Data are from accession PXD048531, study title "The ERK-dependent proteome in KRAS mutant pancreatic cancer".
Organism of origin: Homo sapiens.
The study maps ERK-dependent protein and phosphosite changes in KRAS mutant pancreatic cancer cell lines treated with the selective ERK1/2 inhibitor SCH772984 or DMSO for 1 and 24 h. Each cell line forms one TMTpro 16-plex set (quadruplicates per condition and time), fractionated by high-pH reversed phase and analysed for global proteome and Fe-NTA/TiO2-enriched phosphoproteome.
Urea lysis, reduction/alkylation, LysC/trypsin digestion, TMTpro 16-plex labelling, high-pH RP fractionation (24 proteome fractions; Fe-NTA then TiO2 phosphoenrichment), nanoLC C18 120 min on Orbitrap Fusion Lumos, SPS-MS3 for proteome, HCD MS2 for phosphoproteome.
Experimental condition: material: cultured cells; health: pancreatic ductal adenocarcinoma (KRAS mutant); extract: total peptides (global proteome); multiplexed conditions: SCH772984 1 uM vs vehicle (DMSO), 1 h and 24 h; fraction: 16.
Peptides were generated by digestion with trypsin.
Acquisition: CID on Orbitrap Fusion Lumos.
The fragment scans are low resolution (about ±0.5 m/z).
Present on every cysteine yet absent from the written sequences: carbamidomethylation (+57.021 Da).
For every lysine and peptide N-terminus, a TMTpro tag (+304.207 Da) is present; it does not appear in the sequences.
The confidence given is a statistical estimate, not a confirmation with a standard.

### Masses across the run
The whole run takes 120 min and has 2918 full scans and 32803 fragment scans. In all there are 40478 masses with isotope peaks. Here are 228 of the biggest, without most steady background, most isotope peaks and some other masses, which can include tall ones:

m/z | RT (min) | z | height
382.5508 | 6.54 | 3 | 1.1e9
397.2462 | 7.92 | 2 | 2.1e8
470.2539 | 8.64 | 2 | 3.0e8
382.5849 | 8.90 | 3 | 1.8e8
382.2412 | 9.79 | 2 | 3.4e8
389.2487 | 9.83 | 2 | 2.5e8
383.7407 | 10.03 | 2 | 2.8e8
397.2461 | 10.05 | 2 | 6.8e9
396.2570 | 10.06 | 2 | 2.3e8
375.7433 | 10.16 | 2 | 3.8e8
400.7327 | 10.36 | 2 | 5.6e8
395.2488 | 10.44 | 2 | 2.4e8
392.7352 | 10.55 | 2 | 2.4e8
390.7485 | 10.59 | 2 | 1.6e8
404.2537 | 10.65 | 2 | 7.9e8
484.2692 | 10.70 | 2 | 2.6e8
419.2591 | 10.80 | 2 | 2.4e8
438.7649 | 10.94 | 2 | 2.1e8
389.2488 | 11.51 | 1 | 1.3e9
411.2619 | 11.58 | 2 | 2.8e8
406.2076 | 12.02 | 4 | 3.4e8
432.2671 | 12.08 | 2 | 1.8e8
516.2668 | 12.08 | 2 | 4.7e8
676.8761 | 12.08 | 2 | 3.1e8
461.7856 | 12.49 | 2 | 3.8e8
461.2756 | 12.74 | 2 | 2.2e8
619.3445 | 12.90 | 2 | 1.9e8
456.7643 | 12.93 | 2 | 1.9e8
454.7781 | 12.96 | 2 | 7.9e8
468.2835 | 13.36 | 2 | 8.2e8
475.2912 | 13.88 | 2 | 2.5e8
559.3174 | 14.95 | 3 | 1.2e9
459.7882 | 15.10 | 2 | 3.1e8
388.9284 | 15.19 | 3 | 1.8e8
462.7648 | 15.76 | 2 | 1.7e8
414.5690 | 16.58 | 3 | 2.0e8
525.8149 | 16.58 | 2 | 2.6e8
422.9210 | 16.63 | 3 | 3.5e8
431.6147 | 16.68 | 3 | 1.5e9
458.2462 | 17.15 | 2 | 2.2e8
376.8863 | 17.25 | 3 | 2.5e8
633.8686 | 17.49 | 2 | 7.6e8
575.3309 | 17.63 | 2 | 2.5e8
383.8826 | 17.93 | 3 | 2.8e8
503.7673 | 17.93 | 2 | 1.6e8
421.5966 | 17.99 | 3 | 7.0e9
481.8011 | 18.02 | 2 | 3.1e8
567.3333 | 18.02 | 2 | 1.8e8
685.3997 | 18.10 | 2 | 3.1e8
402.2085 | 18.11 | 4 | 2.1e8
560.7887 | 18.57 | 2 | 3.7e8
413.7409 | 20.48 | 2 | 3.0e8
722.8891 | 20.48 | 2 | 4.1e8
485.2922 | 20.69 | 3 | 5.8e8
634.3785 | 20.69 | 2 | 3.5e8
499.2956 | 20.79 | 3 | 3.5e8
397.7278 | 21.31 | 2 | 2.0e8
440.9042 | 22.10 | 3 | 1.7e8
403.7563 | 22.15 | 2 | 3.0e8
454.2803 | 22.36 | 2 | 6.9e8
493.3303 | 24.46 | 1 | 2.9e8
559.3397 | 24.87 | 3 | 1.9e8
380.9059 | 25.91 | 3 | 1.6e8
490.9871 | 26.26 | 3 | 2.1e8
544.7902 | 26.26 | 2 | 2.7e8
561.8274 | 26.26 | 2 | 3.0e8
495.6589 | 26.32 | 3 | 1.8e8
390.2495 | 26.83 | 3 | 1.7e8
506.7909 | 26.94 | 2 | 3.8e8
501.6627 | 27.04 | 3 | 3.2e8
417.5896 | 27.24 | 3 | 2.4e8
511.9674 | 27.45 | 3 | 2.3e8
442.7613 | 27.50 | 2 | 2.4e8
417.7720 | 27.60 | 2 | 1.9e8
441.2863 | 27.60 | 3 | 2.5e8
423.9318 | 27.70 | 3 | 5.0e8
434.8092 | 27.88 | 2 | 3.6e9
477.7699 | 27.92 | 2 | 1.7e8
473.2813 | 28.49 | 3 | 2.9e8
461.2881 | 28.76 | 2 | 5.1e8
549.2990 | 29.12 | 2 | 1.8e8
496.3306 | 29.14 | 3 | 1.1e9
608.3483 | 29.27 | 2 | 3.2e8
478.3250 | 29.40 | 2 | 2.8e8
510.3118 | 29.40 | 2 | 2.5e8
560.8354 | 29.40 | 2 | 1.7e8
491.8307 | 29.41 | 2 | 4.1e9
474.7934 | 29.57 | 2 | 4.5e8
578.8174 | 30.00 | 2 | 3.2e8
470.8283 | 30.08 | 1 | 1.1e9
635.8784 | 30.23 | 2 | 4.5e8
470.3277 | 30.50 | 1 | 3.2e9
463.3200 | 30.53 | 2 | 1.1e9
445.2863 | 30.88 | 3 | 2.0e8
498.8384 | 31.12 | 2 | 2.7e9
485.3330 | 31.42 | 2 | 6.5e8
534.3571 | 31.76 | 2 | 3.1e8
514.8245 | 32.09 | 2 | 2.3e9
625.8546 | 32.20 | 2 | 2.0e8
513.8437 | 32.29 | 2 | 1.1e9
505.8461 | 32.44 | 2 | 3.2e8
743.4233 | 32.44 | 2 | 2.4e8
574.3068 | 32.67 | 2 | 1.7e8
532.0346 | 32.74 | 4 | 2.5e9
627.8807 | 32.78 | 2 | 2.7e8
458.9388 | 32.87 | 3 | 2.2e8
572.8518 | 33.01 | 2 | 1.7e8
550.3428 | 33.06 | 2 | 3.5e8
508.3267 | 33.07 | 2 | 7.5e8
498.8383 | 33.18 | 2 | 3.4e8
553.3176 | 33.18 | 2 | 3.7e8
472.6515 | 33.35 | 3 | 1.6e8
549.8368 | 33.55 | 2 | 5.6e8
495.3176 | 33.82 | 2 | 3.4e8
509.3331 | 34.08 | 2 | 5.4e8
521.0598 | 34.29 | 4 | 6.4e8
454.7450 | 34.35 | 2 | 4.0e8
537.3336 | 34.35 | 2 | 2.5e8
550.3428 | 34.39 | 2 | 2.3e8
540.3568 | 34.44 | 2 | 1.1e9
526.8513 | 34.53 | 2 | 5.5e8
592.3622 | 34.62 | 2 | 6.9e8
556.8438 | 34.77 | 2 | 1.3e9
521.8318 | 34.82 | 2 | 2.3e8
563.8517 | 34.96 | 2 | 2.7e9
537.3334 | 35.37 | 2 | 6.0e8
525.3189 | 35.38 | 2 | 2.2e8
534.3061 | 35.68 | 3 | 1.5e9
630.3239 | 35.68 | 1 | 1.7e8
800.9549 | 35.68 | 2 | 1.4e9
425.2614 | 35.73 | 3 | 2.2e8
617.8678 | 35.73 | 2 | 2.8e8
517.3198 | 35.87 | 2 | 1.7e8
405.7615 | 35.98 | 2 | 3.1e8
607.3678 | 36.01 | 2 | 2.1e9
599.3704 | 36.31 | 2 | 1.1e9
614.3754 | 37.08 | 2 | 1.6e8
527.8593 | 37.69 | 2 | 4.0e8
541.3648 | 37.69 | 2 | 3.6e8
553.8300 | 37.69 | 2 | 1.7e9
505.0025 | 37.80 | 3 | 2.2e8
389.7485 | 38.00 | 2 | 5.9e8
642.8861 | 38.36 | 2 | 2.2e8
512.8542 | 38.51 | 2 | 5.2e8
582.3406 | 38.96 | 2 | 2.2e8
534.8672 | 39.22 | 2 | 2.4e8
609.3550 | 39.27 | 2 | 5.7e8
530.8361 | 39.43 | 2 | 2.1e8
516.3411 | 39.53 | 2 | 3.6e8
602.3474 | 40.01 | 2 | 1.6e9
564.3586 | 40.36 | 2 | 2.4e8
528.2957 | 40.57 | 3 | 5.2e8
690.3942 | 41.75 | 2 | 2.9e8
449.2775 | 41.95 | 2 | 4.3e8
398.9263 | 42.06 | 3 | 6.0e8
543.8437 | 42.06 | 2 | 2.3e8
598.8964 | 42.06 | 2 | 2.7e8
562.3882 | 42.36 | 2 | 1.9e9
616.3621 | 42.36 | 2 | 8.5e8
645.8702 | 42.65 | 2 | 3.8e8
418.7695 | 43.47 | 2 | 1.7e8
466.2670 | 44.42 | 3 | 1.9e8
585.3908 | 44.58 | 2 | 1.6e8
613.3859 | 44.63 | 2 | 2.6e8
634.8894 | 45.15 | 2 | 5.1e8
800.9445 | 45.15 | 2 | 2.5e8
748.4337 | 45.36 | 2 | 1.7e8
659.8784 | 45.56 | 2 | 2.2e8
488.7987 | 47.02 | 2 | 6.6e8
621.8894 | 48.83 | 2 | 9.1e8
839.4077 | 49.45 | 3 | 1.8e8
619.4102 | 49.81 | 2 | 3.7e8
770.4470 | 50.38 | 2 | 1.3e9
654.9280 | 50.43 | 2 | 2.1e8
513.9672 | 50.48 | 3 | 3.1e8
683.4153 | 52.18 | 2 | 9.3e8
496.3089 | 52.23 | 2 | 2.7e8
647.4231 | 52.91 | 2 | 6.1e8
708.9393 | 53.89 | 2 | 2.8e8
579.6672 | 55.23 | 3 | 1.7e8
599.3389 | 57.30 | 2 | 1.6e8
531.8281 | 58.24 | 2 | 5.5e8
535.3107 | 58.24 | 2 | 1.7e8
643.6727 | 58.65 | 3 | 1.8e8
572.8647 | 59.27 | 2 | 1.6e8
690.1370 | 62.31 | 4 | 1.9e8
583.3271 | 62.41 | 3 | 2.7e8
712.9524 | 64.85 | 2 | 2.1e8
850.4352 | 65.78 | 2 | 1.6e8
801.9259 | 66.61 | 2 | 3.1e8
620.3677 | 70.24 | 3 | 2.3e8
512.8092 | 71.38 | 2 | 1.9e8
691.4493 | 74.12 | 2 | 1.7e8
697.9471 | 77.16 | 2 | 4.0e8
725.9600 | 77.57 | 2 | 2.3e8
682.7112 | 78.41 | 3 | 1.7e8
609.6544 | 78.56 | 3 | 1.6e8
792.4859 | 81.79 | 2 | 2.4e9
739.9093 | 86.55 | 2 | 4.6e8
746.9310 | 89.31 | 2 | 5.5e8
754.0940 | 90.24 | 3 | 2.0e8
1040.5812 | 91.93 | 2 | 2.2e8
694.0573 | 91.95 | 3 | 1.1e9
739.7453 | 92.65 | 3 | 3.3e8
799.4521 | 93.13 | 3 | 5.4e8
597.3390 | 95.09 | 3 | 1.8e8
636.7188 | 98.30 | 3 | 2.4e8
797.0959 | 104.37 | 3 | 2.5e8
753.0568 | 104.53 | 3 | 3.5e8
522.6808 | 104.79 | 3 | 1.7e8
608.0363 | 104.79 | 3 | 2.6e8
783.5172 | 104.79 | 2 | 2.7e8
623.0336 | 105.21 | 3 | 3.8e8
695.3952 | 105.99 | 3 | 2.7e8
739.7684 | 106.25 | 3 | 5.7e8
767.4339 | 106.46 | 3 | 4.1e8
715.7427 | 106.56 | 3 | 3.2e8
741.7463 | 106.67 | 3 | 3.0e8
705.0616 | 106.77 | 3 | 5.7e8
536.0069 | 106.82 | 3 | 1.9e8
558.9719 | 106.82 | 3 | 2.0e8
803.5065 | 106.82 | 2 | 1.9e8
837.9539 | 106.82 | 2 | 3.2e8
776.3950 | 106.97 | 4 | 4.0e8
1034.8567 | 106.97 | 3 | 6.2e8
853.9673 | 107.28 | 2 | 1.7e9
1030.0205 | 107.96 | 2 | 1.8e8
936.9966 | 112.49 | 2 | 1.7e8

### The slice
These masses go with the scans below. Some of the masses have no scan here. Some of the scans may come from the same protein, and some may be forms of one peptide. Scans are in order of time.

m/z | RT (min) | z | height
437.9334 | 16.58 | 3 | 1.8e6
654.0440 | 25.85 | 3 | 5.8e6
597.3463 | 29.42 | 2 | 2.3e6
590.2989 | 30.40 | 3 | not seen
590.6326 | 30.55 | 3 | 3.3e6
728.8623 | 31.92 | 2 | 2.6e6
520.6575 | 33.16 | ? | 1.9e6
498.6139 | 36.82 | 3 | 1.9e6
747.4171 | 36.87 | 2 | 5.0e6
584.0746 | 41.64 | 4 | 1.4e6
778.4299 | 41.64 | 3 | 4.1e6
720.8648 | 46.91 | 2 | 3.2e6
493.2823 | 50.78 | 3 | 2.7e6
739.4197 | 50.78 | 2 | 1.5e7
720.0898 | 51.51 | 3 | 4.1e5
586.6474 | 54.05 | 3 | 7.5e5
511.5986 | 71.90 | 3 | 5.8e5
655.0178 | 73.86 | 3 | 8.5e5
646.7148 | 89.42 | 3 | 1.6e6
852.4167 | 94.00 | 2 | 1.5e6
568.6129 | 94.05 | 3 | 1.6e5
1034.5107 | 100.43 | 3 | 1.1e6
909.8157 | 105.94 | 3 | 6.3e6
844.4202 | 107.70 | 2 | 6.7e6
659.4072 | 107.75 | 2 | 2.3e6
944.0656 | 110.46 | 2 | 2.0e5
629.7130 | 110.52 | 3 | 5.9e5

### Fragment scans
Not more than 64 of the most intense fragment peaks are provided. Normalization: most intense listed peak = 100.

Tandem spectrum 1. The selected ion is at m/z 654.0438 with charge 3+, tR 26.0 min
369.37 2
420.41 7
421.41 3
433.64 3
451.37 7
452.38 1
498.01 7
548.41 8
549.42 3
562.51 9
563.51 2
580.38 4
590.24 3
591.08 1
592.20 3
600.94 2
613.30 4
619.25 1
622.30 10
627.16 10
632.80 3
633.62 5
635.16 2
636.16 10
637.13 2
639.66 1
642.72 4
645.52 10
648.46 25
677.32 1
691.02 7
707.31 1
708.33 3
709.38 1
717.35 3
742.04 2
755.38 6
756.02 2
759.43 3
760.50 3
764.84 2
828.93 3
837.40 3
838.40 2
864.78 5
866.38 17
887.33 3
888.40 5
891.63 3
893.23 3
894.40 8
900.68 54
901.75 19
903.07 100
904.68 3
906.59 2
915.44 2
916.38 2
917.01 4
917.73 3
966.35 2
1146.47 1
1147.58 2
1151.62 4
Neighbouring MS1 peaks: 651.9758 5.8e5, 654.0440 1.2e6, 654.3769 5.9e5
Peak labels:
451.37,y1
452.38,y1 isotope
548.41,y6^2
562.51,b4^2
580.38,y2
627.16,b5^2
648.46,parent-H2O^3
691.02,b6^2
708.33,y3
709.38,y3 isotope
755.38,b7^2
837.40,y4
Possible peptides:
1. KQEEEQEK: 99%
Source protein: RNA polymerase-associated protein RTF1 homolog (RTF1, Q92541)

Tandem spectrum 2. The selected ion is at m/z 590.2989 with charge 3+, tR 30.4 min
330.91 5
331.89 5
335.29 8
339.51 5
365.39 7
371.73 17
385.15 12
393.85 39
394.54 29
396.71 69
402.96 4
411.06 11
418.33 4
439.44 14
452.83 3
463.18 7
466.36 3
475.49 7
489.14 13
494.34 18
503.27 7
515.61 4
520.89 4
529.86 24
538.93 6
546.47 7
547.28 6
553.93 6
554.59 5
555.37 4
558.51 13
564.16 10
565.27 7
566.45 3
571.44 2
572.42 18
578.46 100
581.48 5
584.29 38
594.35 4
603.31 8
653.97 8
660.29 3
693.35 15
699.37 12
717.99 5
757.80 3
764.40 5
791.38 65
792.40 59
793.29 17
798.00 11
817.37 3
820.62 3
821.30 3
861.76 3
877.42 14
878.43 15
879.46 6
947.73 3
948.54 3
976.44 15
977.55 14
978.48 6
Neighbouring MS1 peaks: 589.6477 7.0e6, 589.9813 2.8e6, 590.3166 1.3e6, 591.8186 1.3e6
Peak labels:
335.29,y2
418.33,b1
463.18,y3
475.49,b2
494.34,b8-H2O^2
529.86,b9-H2O^2
564.16,y4
572.42,b3
584.29,parent-H2O^3
603.31,b10^2
653.97,b11^2
693.35,y5
764.40,y6
798.00,b13^2
817.37,b6
Possible peptides:
1. LGPSTGSTAETQCR: 90%
Source protein: Zinc finger CCCH domain-containing protein 13 (ZC3H13, Q5T200)

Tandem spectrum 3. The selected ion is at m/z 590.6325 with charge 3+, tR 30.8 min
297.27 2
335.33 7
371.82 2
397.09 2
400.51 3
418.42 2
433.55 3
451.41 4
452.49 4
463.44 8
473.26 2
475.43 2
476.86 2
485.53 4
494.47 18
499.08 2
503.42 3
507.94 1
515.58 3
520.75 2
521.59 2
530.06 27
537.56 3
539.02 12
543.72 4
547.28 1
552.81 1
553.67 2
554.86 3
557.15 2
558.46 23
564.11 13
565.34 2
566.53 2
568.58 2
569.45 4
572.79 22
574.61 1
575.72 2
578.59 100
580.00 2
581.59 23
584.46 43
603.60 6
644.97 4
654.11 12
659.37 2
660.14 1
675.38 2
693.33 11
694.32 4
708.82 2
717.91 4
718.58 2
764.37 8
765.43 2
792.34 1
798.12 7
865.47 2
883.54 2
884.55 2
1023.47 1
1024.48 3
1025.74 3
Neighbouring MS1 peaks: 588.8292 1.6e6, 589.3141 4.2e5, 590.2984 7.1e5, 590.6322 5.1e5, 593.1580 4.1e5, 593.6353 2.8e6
Peak labels:
335.33,y2
418.42,b1
433.55,y7^2
463.44,y3
475.43,b2
494.47,b8-H2O^2
503.42,b8^2
530.06,b9-H2O^2
539.02,b9^2
564.11,y4
584.46,parent-H2O^3
603.60,b10^2
654.11,b11^2
659.37,b4
693.33,y5
694.32,y5 isotope
764.37,y6
765.43,y6 isotope
798.12,b13^2
Possible peptides:
1. LGPSTGSTAETQCR with an M+1 precursor: 99%
Source protein: Zinc finger CCCH domain-containing protein 13 (ZC3H13, Q5T200)

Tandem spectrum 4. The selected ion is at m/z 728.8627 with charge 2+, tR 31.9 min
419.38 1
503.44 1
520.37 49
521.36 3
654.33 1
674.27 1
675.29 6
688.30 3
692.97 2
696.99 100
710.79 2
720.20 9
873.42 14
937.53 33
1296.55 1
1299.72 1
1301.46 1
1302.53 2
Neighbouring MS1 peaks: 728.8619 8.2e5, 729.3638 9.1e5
Peak labels:
419.38,b1
520.37,y4
521.36,y4 isotope
675.29,b3
720.20,parent-H2O^2
937.53,b5
Possible peptides:
1. NQQM[Oxidation]DPFTR: 90%
Source protein: RNA polymerase-associated protein RTF1 homolog (RTF1, Q92541)

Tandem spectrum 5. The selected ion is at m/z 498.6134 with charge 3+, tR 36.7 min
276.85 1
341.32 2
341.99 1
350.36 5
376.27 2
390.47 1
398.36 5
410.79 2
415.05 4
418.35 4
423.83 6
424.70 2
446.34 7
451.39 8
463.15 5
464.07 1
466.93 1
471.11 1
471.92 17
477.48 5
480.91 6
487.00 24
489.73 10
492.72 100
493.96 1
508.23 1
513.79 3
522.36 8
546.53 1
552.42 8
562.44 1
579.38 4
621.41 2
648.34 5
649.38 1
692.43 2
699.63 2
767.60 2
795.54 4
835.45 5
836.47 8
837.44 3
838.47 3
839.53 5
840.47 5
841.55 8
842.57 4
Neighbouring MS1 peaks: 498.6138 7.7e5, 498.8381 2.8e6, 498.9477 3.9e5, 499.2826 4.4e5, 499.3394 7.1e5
Peak labels:
350.36,y3^2
398.36,b4^2
423.83,y4^2
451.39,y1
471.92,b5^2 or y5-H2O^2
480.91,y5^2
492.72,parent-H2O^3
552.42,y2
648.34,b3
649.38,b3 isotope
795.54,b4
Possible peptides:
1. QTNFM[Oxidation]TK: 95%
Source protein: Tyrosine--tRNA ligase, cytoplasmic (YARS1, P54577)

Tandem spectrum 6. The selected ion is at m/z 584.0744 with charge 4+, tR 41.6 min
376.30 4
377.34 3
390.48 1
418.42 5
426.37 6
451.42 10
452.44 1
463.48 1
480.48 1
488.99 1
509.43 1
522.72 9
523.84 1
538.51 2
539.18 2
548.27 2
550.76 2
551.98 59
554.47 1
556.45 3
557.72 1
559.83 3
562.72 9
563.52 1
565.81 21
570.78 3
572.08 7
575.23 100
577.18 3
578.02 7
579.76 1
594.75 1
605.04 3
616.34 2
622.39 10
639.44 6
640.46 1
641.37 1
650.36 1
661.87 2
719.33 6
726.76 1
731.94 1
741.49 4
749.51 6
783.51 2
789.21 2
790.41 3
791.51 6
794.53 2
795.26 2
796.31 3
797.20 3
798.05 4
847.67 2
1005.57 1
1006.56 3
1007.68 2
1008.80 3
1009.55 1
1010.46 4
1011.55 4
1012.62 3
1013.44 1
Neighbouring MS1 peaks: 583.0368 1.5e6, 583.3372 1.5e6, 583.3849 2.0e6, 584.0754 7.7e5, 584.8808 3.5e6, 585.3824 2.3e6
Peak labels:
376.30,b1
451.42,y1
452.44,y1 isotope
605.04,b6^2
622.39,y3-NH3
639.44,y3
640.46,y3 isotope
661.87,b8^2
719.33,b4
Possible peptides:
1. ADDLGKGGNEESTK: 98%
Source protein: Superoxide dismutase [Cu-Zn] (SOD1, P00441)

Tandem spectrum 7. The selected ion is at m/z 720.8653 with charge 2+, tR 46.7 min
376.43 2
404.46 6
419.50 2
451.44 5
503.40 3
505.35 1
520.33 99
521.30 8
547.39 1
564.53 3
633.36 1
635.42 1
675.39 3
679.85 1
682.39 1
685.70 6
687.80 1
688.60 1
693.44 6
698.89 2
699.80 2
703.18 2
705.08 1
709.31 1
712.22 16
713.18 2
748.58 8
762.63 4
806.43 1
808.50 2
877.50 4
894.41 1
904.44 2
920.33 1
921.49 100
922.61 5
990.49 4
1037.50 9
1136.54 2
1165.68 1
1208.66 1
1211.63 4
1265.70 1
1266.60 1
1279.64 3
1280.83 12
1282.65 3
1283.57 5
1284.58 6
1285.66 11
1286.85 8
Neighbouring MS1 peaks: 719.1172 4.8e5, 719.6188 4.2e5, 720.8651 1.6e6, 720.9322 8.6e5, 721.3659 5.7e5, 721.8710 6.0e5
Against scan 4, the neutral mass is about 15.99 Da lighter. Shared peaks include scan 4's b1, b3 and y4. Moved by the same mass: that scan's b5 to 921.49.
Peak labels:
419.50,b1
520.33,y4
521.30,y4 isotope
675.39,b3
712.22,parent-H2O^2
877.50,y7-NH3
904.44,b5-NH3
921.49,b5
922.61,b5 isotope
990.49,a6
Possible peptides:
1. NQQMDPFTR: 99%
Source protein: RNA polymerase-associated protein RTF1 homolog (RTF1, Q92541)

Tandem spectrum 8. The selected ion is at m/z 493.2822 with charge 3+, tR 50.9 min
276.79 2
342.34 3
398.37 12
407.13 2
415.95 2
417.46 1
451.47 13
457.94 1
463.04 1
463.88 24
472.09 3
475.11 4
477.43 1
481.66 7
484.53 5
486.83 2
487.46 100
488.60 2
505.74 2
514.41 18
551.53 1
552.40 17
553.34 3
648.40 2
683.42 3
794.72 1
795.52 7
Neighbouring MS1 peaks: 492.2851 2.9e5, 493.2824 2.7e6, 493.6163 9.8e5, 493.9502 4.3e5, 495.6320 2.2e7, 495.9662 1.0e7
Compared with scan 5, this peptide measures about 15.99 Da lighter. Recurring here: that scan's b3, b4, b4^2, y1 and y2. Moved by the same mass, divided by the ion's charge: that scan's y3^2 to 342.34, y4^2 to 415.95.
Peak labels:
276.79,y2^2
342.34,y3^2
398.37,b4^2
415.95,y4^2
451.47,y1
463.88,b5^2 or y5-H2O^2
487.46,parent-H2O^3
514.41,b6^2 or y6-H2O^2
552.40,y2
553.34,y2 isotope
648.40,b3
683.42,y3
795.52,b4
Possible peptides:
1. QTNFMTK: 98%
Source protein: Tyrosine--tRNA ligase, cytoplasmic (YARS1, P54577)

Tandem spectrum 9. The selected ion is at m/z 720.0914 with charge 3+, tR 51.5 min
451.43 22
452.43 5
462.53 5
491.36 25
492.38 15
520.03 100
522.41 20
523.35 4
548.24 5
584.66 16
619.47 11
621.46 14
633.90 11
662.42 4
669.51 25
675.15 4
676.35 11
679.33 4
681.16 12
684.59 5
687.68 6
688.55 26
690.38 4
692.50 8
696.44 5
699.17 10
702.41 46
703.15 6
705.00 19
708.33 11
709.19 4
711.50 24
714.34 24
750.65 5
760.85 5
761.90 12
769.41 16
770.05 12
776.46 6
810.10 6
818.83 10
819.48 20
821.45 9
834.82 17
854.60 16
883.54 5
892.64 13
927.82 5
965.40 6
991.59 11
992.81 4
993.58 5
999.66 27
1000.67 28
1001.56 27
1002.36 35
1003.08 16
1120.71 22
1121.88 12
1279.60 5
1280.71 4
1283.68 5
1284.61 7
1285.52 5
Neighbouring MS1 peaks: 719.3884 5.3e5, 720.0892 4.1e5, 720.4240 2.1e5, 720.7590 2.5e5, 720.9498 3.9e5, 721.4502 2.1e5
Peak labels:
451.43,y1
452.43,y1 isotope
462.53,b3^2
491.36,b2
520.03,b4^2
522.41,y2
523.35,y2 isotope
584.66,b5^2
621.46,y3
633.90,b6^2
669.51,b7^2
705.00,b8^2
714.34,parent-H2O^3
750.65,y4
769.41,b9^2
810.10,b10-H2O^2
821.45,y5
834.82,y10^2
854.60,b11^2
892.64,y6
991.59,y7
1120.71,y8
1121.88,y8 isotope
Possible peptides:
1. ADKN[Deamidated]EVAAEVAK: 98%
Source protein: Methionine--tRNA ligase, cytoplasmic (MARS1, P56192)

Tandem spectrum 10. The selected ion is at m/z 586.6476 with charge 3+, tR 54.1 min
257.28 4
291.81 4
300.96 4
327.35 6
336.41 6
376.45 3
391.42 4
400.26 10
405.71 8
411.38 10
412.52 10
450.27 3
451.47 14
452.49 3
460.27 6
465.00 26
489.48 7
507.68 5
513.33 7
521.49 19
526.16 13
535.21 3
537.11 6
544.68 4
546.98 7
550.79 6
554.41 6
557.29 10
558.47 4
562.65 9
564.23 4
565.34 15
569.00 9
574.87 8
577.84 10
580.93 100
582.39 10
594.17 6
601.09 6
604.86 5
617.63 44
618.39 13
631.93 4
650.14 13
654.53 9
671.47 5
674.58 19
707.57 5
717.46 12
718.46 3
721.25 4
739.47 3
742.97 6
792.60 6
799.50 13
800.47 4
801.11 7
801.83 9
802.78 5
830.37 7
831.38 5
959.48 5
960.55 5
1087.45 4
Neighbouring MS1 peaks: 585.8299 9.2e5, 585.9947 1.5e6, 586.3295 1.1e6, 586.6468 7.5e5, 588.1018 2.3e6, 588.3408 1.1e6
Peak labels:
376.45,b1
400.26,b5^2
460.27,y3
465.00,b6^2
513.33,b2
521.49,b7^2
580.93,parent-H2O^3
582.39,b3-H2O
650.14,b9^2
671.47,b4
717.46,y5
718.46,y5 isotope
742.97,b10^2
792.60,b11^2
799.50,b5
800.47,b5 isotope
830.37,y6
959.48,y7
1087.45,y8
Possible peptides:
1. AHSAQELQEWVR: 99%
Source protein: 3'-5' exoribonuclease HELZ2 (HELZ2, Q9BYK8)

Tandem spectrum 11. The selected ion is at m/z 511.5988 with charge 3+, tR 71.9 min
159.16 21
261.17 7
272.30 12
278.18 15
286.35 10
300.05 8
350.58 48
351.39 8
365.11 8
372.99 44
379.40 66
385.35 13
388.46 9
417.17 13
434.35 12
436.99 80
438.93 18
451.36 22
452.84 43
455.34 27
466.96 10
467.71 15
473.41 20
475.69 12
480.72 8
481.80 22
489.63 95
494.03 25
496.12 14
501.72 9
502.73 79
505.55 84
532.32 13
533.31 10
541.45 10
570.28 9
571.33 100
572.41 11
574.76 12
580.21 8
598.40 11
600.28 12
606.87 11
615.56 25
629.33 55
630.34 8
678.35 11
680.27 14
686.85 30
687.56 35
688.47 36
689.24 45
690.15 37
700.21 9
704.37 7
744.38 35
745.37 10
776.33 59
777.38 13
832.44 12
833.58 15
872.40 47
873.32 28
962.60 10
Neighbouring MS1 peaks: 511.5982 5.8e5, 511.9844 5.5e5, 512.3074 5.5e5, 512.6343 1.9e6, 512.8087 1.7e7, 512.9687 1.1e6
Peak labels:
159.16,Imm-W
272.30,y2
286.35,b2^2
379.40,b3^2
385.35,y3
434.35,b1
452.84,b4^2
481.80,y7^2
505.55,parent-H2O^3
571.33,b2
572.41,b2 isotope
574.76,b6^2
629.33,y5
630.34,y5 isotope
680.27,b8^2
776.33,y6
777.38,y6 isotope
962.60,y7
Possible peptides:
1. EHWFDELPR: 99%
Source protein: Two pore channel protein 1 (TPCN1, Q9ULQ1)

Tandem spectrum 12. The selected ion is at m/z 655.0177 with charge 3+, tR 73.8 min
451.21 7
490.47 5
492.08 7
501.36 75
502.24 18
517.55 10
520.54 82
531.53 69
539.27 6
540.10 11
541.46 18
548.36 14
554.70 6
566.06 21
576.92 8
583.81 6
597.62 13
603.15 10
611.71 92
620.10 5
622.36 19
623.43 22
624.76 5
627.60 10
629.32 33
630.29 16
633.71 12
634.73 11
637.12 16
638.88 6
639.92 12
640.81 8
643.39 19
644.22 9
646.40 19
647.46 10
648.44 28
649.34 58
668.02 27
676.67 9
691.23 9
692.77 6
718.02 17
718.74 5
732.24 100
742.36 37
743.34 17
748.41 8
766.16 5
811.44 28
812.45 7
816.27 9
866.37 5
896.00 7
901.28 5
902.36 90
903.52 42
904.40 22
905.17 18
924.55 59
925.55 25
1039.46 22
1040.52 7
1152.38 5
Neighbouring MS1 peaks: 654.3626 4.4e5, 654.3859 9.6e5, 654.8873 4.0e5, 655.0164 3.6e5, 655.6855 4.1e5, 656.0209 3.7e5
Peak labels:
501.36,y5
502.24,y5 isotope
520.54,y9^2
531.53,b6^2
576.92,y10^2
611.71,b7^2
629.32,y6
630.29,y6 isotope
648.44,b3
649.34,parent-H2O^3
668.02,b8^2
732.24,b9^2
742.36,y7
743.34,y7 isotope
811.44,b4
812.45,b4 isotope
866.37,b12^2
902.36,y8
903.52,y8 isotope
924.55,b5
925.55,b5 isotope
1039.46,y9
1040.52,y9 isotope
Possible peptides:
1. LTEYIHCLQPATGR: 99%
Source protein: Nuclear envelope phosphatase-regulatory subunit 1 (CNEP1R1, Q8N9A8)

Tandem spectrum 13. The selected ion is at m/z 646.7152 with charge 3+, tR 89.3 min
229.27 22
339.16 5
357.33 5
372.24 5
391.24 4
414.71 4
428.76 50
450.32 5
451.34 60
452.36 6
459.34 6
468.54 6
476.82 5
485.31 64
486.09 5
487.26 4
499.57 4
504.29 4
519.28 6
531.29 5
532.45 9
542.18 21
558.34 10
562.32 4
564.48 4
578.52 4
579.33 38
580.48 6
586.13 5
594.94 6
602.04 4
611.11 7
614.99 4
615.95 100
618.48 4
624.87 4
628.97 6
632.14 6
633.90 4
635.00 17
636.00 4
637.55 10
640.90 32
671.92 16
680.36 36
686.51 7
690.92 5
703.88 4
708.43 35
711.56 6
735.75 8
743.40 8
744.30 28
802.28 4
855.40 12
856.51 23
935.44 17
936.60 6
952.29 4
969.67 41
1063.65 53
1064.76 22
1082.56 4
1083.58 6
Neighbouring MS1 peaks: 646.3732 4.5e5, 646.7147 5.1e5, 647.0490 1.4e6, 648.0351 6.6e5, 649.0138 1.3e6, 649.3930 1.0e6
Peak labels:
428.76,b6^2
451.34,y1
452.36,y1 isotope
459.34,b2
485.31,b7^2
542.18,b8^2 or y6^2
558.34,b3
562.32,y2-NH3
579.33,y2
580.48,y2 isotope
615.95,b9^2
640.90,parent-H2O^3
680.36,b10^2
686.51,b4
690.92,y9^2
708.43,y3
743.40,b5
744.30,b11^2
855.40,y4
856.51,b6
969.67,y5 or b7
1082.56,y6
1083.58,b8
Possible peptides:
1. GPVQGIINFEQK: 99%
Source protein: Superoxide dismutase [Cu-Zn] (SOD1, P00441)

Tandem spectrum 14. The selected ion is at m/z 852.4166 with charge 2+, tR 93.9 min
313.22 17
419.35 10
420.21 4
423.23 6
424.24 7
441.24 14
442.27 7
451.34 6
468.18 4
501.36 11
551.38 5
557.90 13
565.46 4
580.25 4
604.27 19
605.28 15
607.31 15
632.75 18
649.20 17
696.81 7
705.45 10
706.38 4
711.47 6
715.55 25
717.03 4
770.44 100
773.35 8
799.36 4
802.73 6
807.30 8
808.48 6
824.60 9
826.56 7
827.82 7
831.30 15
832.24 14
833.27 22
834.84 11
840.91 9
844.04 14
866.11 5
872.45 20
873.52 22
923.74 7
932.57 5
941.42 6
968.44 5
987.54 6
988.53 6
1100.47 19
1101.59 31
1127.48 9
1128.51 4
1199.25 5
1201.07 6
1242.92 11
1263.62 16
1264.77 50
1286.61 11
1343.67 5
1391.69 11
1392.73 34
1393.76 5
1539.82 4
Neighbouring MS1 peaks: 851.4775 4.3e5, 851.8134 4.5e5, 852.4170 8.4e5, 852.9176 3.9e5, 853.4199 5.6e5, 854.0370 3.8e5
Peak labels:
313.22,y2
419.35,b1
423.23,y3-H2O
424.24,y3-NH3
441.24,y3
604.27,y4
773.35,b4
872.45,b5
987.54,b6
1100.47,b7
1263.62,b8
1391.69,b9
Possible peptides:
1. NPEQVDLYQFM[Oxidation]: 99%
Source protein: Methionine--tRNA ligase, cytoplasmic (MARS1, P56192)

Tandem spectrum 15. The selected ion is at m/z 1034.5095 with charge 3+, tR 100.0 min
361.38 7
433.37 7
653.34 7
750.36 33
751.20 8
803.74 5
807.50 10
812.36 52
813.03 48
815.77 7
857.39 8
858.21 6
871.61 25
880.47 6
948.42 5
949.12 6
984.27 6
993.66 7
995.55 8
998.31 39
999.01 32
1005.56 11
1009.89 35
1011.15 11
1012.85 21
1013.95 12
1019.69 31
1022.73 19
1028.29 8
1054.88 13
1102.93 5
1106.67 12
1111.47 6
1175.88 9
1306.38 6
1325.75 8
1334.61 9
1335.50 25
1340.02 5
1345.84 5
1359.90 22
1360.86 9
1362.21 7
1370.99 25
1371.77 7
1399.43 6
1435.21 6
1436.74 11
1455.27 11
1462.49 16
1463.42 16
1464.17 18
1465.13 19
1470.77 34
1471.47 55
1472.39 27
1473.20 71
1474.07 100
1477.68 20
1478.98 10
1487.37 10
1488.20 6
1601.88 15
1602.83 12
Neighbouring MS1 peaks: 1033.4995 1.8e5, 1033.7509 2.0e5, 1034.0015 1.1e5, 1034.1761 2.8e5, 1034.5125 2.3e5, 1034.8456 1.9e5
Peak labels: -
Possible peptides: none found

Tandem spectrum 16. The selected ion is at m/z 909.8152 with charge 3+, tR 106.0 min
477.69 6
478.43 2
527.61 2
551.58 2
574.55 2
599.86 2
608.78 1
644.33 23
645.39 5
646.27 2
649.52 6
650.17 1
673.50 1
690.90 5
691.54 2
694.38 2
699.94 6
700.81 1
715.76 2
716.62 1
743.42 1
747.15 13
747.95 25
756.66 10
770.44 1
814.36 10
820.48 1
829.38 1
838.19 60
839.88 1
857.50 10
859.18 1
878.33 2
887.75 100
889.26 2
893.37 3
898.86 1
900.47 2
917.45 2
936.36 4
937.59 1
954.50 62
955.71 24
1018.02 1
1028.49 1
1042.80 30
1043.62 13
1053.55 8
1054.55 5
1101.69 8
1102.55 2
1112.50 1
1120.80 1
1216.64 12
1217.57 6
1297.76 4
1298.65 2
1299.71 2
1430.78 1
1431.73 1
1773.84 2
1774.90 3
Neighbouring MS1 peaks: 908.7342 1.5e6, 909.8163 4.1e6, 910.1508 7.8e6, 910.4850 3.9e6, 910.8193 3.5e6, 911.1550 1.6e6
Peak labels:
644.33,y6
645.39,y6 isotope
649.52,b9^2
694.38,b4
699.94,b10^2
756.66,b11^2 or y14-H2O^2
814.36,y15^2
838.19,b12^2
857.50,y8
887.75,y16^2 or b13^2
954.50,y9 or b6
1042.80,b16^2
1053.55,y10
1054.55,y10 isotope
1101.69,b7
1102.55,b7 isotope
1216.64,y11
1217.57,y11 isotope
1297.76,b9
1298.65,b9 isotope
1430.78,y13
1431.73,y13 isotope
Possible peptides:
1. SSSQYPFPVTLYVPNVPEGSVR: 90%
Source protein: Rab GTPase-activating protein 1-like (RABGAP1L, Q5R372)

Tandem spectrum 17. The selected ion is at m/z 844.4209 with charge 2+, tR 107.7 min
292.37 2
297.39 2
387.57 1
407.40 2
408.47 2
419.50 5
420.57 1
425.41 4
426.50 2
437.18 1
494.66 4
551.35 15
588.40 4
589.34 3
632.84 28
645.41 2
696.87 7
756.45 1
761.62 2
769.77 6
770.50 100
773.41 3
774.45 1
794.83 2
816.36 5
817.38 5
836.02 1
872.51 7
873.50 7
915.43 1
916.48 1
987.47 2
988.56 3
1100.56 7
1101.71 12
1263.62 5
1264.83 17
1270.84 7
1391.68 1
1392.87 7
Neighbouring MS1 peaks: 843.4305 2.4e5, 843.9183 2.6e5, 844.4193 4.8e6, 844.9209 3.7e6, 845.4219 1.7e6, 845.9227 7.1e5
Compared with scan 14, this peptide measures about 15.99 Da lighter. Shared peaks include scan 14's b4, b5, b6, b7, b8 and b9. Shifted by that mass: scan 14's y4 to 588.40.
Peak labels:
588.40,y4
645.41,b3
756.45,b4-NH3
773.41,b4
774.45,b4 isotope
816.36,y6
872.51,b5
987.47,b6
1100.56,b7
1263.62,b8
1391.68,b9
Possible peptides:
1. NPEQVDLYQFM: 90%
Source protein: Methionine--tRNA ligase, cytoplasmic (MARS1, P56192)

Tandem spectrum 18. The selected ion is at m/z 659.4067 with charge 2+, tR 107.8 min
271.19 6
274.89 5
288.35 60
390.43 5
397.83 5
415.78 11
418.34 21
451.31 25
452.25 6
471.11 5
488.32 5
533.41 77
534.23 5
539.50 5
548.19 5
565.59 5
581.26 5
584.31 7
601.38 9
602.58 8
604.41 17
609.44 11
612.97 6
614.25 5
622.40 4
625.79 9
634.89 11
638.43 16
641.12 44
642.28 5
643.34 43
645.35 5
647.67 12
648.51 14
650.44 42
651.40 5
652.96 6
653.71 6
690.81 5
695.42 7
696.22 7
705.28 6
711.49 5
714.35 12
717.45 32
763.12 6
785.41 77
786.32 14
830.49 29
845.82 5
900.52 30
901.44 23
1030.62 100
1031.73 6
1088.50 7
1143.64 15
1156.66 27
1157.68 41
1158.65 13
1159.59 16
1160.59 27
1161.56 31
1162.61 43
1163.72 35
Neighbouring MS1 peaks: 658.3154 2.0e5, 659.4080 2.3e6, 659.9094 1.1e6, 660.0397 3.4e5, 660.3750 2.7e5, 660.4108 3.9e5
Peak labels:
271.19,y2-NH3
288.35,y2
390.43,a1
418.34,b1
488.32,y4
533.41,b2
534.23,b2 isotope
584.31,y5-NH3
601.38,y5
604.41,b3
650.44,parent-H2O^2
714.35,y6
717.45,b4
785.41,y7
786.32,y7 isotope
830.49,b5
900.52,y8
1030.62,b7
1031.73,b7 isotope
1143.64,b8
Possible peptides:
1. LDALLAELR: 99%
Source protein: Beta-1,3-galactosyltransferase 6 (B3GALT6, Q96L58)

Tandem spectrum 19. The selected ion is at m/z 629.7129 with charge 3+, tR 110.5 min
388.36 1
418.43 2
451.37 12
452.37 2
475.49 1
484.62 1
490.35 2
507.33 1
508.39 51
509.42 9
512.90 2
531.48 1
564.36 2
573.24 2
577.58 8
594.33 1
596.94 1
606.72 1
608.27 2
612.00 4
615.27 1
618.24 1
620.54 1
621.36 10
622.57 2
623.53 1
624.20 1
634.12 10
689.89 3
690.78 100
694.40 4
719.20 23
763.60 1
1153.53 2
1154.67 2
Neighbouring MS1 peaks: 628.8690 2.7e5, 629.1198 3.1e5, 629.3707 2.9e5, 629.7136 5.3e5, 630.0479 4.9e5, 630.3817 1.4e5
Peak labels:
451.37,y1
452.37,y1 isotope
508.39,y2
509.42,y2 isotope
577.58,b7^2
621.36,y3
634.12,b8^2
690.78,b9^2
694.40,b3
719.20,b10^2
1153.53,b7
1154.67,b7 isotope
Possible peptides:
1. ILYSWGELLGK: 99%
Source protein: Rab GTPase-activating protein 1-like (RABGAP1L, Q5R372)

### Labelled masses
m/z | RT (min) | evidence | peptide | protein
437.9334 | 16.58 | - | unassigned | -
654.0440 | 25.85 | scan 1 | KQEEEQEK | RTF1
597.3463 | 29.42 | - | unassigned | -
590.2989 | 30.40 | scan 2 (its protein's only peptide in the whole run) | LGPSTGSTAETQCR | ZC3H13 (rests on one peptide)
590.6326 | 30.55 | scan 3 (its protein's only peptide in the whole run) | LGPSTGSTAETQCR with an M+1 precursor | ZC3H13 (rests on one peptide)
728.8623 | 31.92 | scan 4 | NQQM[Oxidation]DPFTR | RTF1
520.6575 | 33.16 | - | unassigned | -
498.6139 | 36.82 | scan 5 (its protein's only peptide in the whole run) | QTNFM[Oxidation]TK | YARS1 (rests on one peptide)
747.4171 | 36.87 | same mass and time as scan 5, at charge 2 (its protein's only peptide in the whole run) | QTNFM[Oxidation]TK | YARS1 (rests on one peptide)
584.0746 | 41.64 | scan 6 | ADDLGKGGNEESTK | SOD1
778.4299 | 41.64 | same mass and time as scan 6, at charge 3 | ADDLGKGGNEESTK | SOD1
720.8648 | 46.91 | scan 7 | NQQMDPFTR | RTF1
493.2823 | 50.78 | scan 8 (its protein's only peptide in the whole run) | QTNFMTK | YARS1 (rests on one peptide)
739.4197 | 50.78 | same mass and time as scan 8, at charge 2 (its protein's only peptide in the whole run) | QTNFMTK | YARS1 (rests on one peptide)
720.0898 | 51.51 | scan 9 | ADKN[Deamidated]EVAAEVAK | MARS1
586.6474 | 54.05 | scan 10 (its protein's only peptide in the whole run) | AHSAQELQEWVR | HELZ2 (rests on one peptide)
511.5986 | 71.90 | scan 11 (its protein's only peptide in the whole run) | EHWFDELPR | TPCN1 (rests on one peptide)
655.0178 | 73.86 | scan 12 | LTEYIHCLQPATGR | CNEP1R1
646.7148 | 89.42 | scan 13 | GPVQGIINFEQK | SOD1
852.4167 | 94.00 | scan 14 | NPEQVDLYQFM[Oxidation] | MARS1
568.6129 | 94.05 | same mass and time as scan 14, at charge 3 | NPEQVDLYQFM[Oxidation] | MARS1
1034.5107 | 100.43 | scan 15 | unassigned | -
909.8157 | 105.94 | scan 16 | SSSQYPFPVTLYVPNVPEGSVR | RABGAP1L
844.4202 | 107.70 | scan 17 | NPEQVDLYQFM | MARS1
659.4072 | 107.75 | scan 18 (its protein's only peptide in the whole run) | LDALLAELR | B3GALT6 (rests on one peptide)
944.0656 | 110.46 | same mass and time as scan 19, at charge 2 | ILYSWGELLGK | RABGAP1L
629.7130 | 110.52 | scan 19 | ILYSWGELLGK | RABGAP1L

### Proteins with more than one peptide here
- Scans 1, 4 and 7: 2 peptides of RNA polymerase-associated protein RTF1 homolog (RTF1, Q92541). These scans cover residues 242-249 and 588-596 of its 710 residues.
- Scans 6 and 13: 2 peptides of Superoxide dismutase [Cu-Zn] (SOD1, P00441). These scans cover residues 13-24 and 124-137 of its 154 residues.
- Scans 9, 14 and 17: 2 peptides of Methionine--tRNA ligase, cytoplasmic (MARS1, P56192). These scans cover residues 542-552 and 864-875 of its 900 residues.
- Scans 16 and 19: 2 peptides of Rab GTPase-activating protein 1-like (RABGAP1L, Q5R372). These scans cover residues 160-181 and 509-519 of its 815 residues.